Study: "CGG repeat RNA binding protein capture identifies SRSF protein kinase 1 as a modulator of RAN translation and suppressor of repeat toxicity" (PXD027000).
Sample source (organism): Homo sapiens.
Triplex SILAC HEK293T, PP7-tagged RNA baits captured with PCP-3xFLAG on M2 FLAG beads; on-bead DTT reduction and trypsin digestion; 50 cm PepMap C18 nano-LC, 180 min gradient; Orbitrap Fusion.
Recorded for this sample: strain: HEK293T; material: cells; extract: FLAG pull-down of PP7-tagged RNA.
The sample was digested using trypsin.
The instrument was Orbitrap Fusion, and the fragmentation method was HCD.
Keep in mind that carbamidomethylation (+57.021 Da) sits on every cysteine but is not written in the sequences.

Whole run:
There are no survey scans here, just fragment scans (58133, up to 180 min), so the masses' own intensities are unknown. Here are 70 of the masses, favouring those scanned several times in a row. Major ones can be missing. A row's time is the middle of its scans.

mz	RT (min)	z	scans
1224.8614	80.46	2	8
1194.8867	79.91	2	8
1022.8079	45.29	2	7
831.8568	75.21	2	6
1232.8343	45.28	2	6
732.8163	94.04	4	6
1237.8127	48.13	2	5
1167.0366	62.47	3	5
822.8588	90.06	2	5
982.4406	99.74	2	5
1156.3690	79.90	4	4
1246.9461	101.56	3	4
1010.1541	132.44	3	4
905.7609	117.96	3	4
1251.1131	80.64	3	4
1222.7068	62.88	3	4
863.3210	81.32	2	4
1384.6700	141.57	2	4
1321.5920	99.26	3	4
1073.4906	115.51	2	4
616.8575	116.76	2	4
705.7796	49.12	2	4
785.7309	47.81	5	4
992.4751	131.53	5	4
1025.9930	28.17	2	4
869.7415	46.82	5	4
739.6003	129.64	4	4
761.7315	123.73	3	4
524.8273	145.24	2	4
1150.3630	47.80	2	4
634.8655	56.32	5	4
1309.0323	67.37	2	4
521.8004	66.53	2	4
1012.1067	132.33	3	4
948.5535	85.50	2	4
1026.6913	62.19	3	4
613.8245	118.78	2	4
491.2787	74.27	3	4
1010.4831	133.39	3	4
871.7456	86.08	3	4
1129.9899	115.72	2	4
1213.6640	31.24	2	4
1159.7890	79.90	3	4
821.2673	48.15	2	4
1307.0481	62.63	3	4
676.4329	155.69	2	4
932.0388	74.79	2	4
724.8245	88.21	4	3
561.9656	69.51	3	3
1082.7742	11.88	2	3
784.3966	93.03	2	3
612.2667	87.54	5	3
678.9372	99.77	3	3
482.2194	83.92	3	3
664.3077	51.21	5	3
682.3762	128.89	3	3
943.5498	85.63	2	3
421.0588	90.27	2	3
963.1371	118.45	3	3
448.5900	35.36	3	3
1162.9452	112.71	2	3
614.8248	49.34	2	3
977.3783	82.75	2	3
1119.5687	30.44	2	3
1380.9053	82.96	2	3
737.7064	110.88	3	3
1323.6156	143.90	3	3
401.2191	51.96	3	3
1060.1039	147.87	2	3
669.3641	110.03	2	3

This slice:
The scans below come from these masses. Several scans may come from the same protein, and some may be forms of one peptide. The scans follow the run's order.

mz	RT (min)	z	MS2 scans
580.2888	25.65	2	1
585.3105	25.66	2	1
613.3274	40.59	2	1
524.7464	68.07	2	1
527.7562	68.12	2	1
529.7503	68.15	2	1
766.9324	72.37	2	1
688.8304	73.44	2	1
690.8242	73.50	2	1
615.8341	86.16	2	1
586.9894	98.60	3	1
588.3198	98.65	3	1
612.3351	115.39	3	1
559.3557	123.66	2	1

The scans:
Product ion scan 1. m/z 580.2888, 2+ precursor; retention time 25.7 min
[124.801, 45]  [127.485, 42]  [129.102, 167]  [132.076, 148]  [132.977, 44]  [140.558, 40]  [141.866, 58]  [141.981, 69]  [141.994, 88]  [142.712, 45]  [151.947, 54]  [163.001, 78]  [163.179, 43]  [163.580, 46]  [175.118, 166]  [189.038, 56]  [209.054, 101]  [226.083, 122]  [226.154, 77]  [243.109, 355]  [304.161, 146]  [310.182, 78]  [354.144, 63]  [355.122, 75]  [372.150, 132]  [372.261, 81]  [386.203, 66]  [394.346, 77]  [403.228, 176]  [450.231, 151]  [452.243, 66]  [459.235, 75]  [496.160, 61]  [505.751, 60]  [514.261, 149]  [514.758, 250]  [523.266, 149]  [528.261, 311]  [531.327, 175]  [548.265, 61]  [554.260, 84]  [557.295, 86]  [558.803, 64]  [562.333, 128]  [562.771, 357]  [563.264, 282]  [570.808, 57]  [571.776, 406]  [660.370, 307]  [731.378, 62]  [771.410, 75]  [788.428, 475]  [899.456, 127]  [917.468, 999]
Best candidate: NQEQEKVER - 0.99
Protein: Eukaryotic translation initiation factor 3 subunit C (EIF3C, Q99613) (or a close relative)
Matched peaks:
ion	m/z
y1	175.12
b2-NH3	226.08
b2	243.11
y2	304.16
b3-H2O	354.14
b3-NH3	355.12
b3	372.15
y3-NH3	386.20
y3	403.23
y7-H2O++	450.23
y7++	459.24
y8-H2O++	514.26
y8-NH3++	514.76
y8++	523.27
y4	531.33
prec-NH3++	571.78
y5	660.37
y6-NH3	771.41
y6	788.43
y7-H2O	899.46
y7	917.47

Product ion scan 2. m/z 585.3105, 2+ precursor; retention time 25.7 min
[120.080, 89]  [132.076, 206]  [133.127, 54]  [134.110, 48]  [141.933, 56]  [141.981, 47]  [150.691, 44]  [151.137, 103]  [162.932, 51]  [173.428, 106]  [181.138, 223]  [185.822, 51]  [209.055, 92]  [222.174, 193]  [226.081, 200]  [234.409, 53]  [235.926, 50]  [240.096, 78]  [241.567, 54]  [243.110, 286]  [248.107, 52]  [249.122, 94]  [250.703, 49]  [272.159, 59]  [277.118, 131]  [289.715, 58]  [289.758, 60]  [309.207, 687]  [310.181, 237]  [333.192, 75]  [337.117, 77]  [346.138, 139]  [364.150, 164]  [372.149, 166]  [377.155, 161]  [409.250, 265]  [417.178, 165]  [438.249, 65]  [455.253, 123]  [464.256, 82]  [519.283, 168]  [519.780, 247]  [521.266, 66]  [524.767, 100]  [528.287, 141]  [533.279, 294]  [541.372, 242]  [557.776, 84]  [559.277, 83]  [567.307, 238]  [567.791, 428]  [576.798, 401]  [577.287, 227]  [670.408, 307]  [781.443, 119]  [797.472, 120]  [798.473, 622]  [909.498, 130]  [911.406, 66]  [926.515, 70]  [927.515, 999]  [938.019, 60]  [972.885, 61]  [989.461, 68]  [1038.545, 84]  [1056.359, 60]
Compared with scan 1, this peptide measures about 10.04 Da heavier. Recurring here: that scan's b2 and b3. Moved by the same mass, divided by the ion's charge: that scan's y4 to 541.37, y5 to 670.41, y6 to 798.47, y7 to 927.52, y7++ to 464.26.
Best candidate: NQEQEK(+4)VER(+6) - 0.99
Protein: Eukaryotic translation initiation factor 3 subunit C (EIF3C, Q99613) (or a close relative)
Matched peaks:
ion	m/z
y1	181.14
b2-NH3	226.08
b2	243.11
y2	310.18
b3	372.15
y3	409.25
y7-H2O++	455.25
y7++	464.26
y8-H2O++	519.28
y8-NH3++	519.78
y8++	528.29
y4	541.37
prec-NH3++	576.80
y5	670.41
y6-NH3	781.44
y6	798.47
y7-H2O	909.50
y7	927.52
y8-NH3	1038.55

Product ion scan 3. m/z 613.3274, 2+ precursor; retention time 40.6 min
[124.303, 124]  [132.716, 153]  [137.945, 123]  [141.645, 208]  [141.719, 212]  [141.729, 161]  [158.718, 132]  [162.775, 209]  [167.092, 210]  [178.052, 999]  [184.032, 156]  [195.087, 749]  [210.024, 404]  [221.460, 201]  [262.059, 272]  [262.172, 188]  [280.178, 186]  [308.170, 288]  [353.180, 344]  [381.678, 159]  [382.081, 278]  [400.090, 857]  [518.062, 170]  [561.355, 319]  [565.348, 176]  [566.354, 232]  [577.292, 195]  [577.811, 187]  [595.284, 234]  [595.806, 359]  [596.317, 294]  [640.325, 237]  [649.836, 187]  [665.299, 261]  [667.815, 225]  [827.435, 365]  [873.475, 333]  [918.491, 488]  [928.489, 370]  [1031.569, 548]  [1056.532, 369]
Best candidate: GHLENNPALEK(+4) - 0.99
Protein: Putative ribosomal protein uL10-like (RPLP0P6, Q8NHW5) (or a close relative)
Matched peaks:
ion	m/z
a2	167.09
b2	195.09
y2-H2O	262.17
y2	280.18
b3	308.17
b7++	381.68
y5	561.36
b6	665.30
y8	918.49
y9	1031.57

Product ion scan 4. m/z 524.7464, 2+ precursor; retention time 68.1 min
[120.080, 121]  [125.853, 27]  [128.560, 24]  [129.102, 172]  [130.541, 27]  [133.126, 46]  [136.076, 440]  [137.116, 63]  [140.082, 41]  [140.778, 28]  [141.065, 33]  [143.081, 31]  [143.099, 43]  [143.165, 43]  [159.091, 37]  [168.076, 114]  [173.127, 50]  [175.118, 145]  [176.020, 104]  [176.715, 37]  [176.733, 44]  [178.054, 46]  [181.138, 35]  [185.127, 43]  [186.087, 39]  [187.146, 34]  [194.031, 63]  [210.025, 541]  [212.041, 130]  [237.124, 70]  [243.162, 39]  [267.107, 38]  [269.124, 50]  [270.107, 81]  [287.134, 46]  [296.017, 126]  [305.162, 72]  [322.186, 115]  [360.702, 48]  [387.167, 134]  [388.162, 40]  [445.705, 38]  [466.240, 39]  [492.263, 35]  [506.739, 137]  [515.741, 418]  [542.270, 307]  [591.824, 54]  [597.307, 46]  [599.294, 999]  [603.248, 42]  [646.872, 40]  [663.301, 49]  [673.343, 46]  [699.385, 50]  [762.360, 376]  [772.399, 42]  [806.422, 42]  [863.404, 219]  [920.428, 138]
Best candidate: QGTYGGYFR - 0.99
Protein: Eukaryotic translation initiation factor 3 subunit C (EIF3C, Q99613) (or a close relative)
Matched peaks:
ion	m/z
Imm-F	120.08
Imm-Y	136.08
b2-H2O	168.08
y1	175.12
b2	186.09
b3-H2O	269.12
b3-NH3	270.11
b3	287.13
y2-NH3	305.16
y2	322.19
prec-H2O++	515.74
y4	542.27
y5	599.29
y6	762.36
y7	863.40
y8	920.43

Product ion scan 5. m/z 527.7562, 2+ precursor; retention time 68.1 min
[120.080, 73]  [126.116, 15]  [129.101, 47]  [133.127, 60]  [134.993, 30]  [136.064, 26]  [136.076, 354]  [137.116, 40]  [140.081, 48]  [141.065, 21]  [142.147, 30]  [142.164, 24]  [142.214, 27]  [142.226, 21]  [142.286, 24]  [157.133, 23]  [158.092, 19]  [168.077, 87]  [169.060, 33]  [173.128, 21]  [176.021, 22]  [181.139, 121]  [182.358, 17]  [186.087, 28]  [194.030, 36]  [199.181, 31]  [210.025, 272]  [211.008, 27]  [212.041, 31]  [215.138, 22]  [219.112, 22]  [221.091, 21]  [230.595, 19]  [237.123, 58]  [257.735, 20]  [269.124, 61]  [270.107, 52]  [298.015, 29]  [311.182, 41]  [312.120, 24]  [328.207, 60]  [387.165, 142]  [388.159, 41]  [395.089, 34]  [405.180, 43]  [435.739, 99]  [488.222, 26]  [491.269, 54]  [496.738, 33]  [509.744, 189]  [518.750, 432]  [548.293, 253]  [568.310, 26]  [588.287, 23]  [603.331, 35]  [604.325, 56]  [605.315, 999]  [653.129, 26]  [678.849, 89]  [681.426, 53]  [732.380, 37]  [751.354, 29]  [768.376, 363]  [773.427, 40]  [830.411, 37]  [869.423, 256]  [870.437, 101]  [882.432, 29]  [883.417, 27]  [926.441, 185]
Relative to scan 4, the neutral mass is about 6.02 Da heavier. The peaks in common include that scan's b2. Shifted by that mass: that scan's y1 to 181.14, y2 to 328.21, y4 to 548.29, y5 to 605.32, y6 to 768.38.
Best candidate: QGTYGGYFR(+6) - 0.99
Protein: Eukaryotic translation initiation factor 3 subunit C (EIF3C, Q99613) (or a close relative)
Matched peaks:
ion	m/z
Imm-F	120.08
Imm-Y	136.08
a2	158.09
b2-H2O	168.08
b2-NH3	169.06
y1	181.14
b2	186.09
internal YG	221.09
b3-H2O	269.12
b3-NH3	270.11
y2-NH3	311.18
y2	328.21
y3	491.27
prec-H2O++	518.75
y4	548.29
y5-NH3	588.29
y5	605.32
y6-NH3	751.35
y6	768.38
y7	869.42
y8	926.44

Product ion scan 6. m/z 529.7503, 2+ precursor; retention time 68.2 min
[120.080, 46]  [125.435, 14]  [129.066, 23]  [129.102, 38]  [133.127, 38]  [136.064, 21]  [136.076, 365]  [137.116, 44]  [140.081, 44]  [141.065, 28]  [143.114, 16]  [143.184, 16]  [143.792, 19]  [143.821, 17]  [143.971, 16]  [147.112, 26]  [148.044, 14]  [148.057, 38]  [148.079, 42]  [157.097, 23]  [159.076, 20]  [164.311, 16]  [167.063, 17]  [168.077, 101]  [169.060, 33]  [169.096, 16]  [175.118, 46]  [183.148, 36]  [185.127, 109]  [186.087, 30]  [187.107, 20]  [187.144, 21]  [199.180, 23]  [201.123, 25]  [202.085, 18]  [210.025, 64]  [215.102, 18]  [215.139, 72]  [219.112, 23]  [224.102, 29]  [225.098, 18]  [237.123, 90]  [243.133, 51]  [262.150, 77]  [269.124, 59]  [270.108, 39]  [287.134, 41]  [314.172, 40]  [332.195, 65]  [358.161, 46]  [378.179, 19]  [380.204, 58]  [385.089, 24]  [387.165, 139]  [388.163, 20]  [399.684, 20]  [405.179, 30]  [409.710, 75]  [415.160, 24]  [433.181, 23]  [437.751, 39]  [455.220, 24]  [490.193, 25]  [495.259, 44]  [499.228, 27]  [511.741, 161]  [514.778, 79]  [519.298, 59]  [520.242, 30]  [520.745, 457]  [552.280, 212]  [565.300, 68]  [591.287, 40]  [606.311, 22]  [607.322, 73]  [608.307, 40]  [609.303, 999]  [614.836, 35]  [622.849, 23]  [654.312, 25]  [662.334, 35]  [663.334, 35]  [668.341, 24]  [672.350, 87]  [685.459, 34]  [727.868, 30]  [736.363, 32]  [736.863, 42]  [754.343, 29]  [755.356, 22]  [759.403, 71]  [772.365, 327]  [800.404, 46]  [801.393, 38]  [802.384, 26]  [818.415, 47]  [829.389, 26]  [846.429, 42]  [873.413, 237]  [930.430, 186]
Against scan 4, this peptide measures about 10.01 Da heavier. The peaks in common include that scan's b2 and b3. Moved by the same mass: that scan's y1 to 185.13, y2 to 332.20, y4 to 552.28, y5 to 609.30, y6 to 772.37.
Best candidate: QGTYGGYFR(+10) - 0.99
Protein: Eukaryotic translation initiation factor 3 subunit C (EIF3C, Q99613) (or a close relative)
Matched peaks:
ion	m/z
Imm-F	120.08
Imm-Y	136.08
internal GT-H2O	141.07
internal GT	159.08
b2-H2O	168.08
b2-NH3	169.06
y1	185.13
b2	186.09
b3-H2O	269.12
b3-NH3	270.11
b3	287.13
y2	332.20
b5-NH3	490.19
y3	495.26
prec-H2O++	520.75
y4	552.28
y5	609.30
y6	772.37
y7	873.41
y8	930.43

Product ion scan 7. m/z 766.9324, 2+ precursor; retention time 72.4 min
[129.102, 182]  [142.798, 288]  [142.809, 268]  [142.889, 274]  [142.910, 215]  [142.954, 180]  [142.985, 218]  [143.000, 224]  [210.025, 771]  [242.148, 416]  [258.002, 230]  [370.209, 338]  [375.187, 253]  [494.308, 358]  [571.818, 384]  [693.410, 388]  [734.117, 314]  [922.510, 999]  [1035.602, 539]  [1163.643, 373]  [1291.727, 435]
Best candidate: LQQQLTQAQETLK(+4) - 0.99
Protein: Transducin beta-like protein 2 (TBL2, Q9Y4P3)
Matched peaks:
ion	m/z
b2	242.15
b3	370.21
y4	494.31
y6	693.41
y8	922.51
y9	1035.60
y10	1163.64
y11	1291.73

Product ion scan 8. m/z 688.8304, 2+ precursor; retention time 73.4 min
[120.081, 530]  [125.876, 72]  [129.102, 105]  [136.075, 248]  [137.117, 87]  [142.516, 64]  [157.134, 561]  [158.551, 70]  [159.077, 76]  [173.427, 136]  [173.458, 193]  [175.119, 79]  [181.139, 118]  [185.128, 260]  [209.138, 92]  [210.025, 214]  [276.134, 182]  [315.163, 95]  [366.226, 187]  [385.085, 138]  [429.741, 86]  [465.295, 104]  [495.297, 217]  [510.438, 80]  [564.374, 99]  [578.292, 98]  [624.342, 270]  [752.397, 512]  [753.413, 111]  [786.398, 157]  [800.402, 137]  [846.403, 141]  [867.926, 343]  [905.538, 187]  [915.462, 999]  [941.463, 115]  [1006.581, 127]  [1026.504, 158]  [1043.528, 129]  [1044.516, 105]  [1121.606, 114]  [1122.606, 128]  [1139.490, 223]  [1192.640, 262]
Best candidate: ADFQYQESNLR(+6) - 0.99
Protein: Protein FAM76B (FAM76B, Q5HYJ3)
Matched peaks:
ion	m/z
Imm-F	120.08
Imm-Y	136.08
a2	159.08
y1	181.14
y4	495.30
y5	624.34
y6	752.40
y7	915.46
y8-NH3	1026.50
y8	1043.53

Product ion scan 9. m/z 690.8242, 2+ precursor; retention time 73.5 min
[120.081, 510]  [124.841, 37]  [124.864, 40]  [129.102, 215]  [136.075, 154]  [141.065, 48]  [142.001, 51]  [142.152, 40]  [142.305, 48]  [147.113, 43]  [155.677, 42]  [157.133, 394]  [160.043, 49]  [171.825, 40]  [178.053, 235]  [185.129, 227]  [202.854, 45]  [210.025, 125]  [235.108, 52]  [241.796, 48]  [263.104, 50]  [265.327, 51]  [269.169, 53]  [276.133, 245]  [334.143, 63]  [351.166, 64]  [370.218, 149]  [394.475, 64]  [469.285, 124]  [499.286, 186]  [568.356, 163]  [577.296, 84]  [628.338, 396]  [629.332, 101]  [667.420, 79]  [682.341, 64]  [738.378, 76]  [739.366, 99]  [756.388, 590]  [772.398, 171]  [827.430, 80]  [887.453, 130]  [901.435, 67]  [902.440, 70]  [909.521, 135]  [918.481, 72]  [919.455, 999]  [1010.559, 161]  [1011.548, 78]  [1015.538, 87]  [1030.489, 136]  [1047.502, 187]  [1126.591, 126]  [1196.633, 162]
Against scan 8, the neutral mass is about 3.99 Da heavier. Moved by the same mass: scan 8's y1 to 185.13, y4 to 499.29, y5 to 628.34, y6 to 756.39, y7 to 919.46.
Best candidate: ADFQYQESNLR(+10) - 0.99
Protein: Protein FAM76B (FAM76B, Q5HYJ3)
Matched peaks:
ion	m/z
Imm-F	120.08
Imm-Y	136.08
y1	185.13
internal DF-CO	235.11
internal DF	263.10
internal FQ	276.13
b3	334.14
y4	499.29
y5	628.34
y6-H2O	738.38
y6-NH3	739.37
y6	756.39
y7-H2O	901.44
y7-NH3	902.44
y7	919.46
y8-NH3	1030.49
y8	1047.50

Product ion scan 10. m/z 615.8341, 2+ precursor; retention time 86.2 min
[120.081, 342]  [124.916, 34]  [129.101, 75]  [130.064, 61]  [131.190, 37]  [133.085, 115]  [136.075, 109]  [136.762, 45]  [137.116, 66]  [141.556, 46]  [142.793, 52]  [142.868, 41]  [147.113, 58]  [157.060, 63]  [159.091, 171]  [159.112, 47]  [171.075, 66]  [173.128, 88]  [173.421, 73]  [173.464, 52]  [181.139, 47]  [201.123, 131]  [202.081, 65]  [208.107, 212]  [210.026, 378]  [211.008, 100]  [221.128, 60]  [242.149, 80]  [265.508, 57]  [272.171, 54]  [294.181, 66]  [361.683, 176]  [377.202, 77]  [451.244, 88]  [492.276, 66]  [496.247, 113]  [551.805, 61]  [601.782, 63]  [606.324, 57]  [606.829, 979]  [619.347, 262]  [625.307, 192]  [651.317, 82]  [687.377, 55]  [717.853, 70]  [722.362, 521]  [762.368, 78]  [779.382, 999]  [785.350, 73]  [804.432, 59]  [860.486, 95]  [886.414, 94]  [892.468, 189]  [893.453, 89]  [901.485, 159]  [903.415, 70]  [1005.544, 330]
Best candidate: QPLLGPPESMR(+6) - 0.99
Protein: Eukaryotic translation initiation factor 3 subunit C (EIF3C, Q99613) (or a close relative)
Matched peaks:
ion	m/z
y1	181.14
b2-H2O	208.11
y6++	361.68
y10++	551.81
prec-H2O++	606.83
y5	625.31
y6	722.36
y7	779.38
y8	892.47
b9-H2O	901.49
y9	1005.54

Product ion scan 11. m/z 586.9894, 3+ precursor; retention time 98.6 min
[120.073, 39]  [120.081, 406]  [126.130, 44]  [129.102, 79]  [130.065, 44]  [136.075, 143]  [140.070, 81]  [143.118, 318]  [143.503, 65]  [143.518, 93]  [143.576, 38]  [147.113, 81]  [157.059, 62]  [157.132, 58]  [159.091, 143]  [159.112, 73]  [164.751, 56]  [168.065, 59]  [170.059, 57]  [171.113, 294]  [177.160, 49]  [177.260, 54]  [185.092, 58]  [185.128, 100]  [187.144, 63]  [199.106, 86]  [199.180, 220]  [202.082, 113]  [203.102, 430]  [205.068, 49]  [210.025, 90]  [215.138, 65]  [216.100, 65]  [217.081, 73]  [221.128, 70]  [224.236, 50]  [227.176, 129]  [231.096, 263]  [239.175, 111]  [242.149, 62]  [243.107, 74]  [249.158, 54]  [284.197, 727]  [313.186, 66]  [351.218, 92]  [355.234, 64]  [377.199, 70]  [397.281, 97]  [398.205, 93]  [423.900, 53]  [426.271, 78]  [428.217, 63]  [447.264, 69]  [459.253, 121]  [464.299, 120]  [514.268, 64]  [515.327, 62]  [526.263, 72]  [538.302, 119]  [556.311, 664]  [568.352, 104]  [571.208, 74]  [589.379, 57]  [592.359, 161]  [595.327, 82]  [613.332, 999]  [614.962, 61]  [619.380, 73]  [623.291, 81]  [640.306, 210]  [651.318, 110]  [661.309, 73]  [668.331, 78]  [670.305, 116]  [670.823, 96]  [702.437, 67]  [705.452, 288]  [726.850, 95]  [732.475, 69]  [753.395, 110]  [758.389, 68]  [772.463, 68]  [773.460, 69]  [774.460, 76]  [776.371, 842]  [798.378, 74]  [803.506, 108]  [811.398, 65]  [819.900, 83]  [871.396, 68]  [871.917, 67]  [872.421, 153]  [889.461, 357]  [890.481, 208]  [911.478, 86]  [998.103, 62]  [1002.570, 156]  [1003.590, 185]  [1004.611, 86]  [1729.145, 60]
Best candidate: TEPTAQQNLALQLAEK(+4) - 0.65
Protein: Eukaryotic translation initiation factor 3 subunit C (EIF3C, Q99613) (or a close relative), if the peptide is right
Matched peaks:
ion	m/z
a2	203.10
b2	231.10
y3	351.22
y4	464.30
y5	592.36
y6	705.45
y9	1003.59

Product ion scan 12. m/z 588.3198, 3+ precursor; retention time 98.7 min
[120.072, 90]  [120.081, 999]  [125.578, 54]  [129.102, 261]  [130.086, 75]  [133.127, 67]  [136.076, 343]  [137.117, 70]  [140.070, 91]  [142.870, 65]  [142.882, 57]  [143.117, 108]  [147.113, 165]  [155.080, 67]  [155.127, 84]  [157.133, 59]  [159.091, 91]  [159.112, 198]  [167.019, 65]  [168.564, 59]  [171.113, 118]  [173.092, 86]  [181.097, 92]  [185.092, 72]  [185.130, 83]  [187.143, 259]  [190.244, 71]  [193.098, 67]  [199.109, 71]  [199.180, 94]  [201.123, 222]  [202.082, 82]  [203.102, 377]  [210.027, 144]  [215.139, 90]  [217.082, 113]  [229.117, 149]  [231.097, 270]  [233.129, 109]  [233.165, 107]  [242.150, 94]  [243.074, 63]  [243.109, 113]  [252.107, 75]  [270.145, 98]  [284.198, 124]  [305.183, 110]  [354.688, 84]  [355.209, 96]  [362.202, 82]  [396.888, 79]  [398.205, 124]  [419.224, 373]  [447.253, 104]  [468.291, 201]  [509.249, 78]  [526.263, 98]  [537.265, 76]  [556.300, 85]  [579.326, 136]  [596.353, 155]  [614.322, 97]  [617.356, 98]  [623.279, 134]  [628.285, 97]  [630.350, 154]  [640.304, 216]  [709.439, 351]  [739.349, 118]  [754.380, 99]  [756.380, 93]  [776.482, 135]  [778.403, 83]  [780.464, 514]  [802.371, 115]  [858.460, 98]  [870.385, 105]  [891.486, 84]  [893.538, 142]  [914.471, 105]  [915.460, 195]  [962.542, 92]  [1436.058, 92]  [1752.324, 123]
Best candidate: TEPTAQQNLALQLAEK(+8) - 0.99
Protein: Eukaryotic translation initiation factor 3 subunit C (EIF3C, Q99613) (or a close relative)
Matched peaks:
ion	m/z
y1-H2O	137.12
y1	155.13
a2	203.10
b2	231.10
internal PTA	270.15
y3	355.21
internal PTAQ	398.21
y4	468.29
internal PTAQQ	526.26
y5-NH3	579.33
y5	596.35
b6	628.29
internal PTAQQN	640.30
y6	709.44
y7	780.46
b8	870.39
y8	893.54

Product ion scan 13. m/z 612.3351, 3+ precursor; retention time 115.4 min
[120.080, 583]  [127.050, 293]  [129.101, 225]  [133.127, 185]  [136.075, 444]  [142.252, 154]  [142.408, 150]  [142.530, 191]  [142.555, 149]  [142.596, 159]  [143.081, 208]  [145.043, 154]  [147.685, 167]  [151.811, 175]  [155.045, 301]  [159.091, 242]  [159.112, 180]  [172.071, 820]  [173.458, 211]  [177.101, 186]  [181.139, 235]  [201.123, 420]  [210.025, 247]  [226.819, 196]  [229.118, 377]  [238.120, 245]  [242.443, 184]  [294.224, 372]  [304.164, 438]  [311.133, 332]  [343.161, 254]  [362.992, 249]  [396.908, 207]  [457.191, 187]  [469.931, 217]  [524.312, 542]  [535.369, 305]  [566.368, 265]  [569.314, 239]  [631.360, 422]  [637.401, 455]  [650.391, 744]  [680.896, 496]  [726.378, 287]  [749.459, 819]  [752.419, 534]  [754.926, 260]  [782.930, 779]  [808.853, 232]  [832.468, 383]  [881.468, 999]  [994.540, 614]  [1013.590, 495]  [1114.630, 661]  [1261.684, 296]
Best candidate: GNVGFVFTK(+4)EDLTEIR(+6) - 0.99
Protein: Putative ribosomal protein uL10-like (RPLP0P6, Q8NHW5) (or a close relative)
Matched peaks:
ion	m/z
Imm-F	120.08
b2-NH3	155.05
b2	172.07
y1	181.14
internal DL-CO	201.12
internal DL	229.12
y2	294.22
internal VGF	304.16
b4-NH3	311.13
y4	524.31
y10++	631.36
y5	637.40
y11++	680.90
y6	752.42
y13++	782.93
y14++	832.47
y7	881.47
y8	1013.59
y9	1114.63
y10	1261.68

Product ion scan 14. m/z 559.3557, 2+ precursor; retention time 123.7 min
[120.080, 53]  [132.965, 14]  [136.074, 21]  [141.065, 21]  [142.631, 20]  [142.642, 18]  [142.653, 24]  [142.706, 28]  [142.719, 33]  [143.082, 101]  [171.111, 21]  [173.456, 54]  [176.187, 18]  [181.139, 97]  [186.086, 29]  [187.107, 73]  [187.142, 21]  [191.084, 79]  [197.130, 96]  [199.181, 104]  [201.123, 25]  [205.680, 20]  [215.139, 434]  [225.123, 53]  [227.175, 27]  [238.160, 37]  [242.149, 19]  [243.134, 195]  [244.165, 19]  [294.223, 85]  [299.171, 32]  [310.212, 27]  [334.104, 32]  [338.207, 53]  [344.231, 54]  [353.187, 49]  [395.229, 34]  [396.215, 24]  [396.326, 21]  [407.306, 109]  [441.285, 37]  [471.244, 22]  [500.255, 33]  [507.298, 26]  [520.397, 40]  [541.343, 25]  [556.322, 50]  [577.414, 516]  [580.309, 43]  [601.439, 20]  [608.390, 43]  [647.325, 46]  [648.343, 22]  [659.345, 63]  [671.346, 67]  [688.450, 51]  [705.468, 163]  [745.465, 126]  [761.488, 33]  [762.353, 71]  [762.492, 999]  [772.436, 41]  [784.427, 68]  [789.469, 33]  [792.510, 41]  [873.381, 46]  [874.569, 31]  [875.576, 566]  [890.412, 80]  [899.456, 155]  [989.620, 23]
Best candidate: ELLGQGLLLR(+6) - 0.99
Protein: Eukaryotic translation initiation factor 3 subunit C (EIF3C, Q99613) (or a close relative)
Matched peaks:
ion	m/z
internal LG	171.11
y1	181.14
internal GQ	186.09
internal LL-CO	199.18
a2	215.14
b2-H2O	225.12
internal LL	227.18
b2	243.13
y2	294.22
internal LGQ	299.17
b3-H2O	338.21
b4-H2O	395.23
y3	407.31
y5	577.41
b6-H2O	580.31
y6-NH3	688.45
y6	705.47
y7-NH3	745.47
y7	762.49
y8	875.58

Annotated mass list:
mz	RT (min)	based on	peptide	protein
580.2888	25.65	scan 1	NQEQEKVER	EIF3C (or a close relative)
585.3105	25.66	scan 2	NQEQEK(+4)VER(+6)	EIF3C (or a close relative)
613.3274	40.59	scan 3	GHLENNPALEK(+4)	RPLP0P6 (or a close relative)
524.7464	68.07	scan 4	QGTYGGYFR	EIF3C (or a close relative)
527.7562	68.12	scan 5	QGTYGGYFR(+6)	EIF3C (or a close relative)
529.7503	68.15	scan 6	QGTYGGYFR(+10)	EIF3C (or a close relative)
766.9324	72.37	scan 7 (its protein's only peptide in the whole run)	LQQQLTQAQETLK(+4)	TBL2 (rests on one peptide)
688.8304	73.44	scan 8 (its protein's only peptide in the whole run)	ADFQYQESNLR(+6)	FAM76B (rests on one peptide)
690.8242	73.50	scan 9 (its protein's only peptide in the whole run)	ADFQYQESNLR(+10)	FAM76B (rests on one peptide)
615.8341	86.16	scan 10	QPLLGPPESMR(+6)	EIF3C (or a close relative)
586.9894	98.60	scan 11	TEPTAQQNLALQLAEK(+4) (uncertain)	EIF3C (or a close relative), if the peptide is right
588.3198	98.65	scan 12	TEPTAQQNLALQLAEK(+8)	EIF3C (or a close relative)
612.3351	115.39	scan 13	GNVGFVFTK(+4)EDLTEIR(+6)	RPLP0P6 (or a close relative)
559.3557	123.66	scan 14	ELLGQGLLLR(+6)	EIF3C (or a close relative)

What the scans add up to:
- Scans 1, 2, 4, 5, 6, 10, 12 and 14: 5 peptides of Eukaryotic translation initiation factor 3 subunit C (EIF3C, Q99613). These scans cover residues 644-653, 659-667, 724-734, 847-862 and 878-886 of its 913 residues. Each could also come from a close relative. Scan 11 may belong here too.
- Scans 3 and 13: 2 peptides of Putative ribosomal protein uL10-like (RPLP0P6, Q8NHW5). These scans cover residues 67-77 and 84-99 of its 317 residues. Each could also come from a close relative.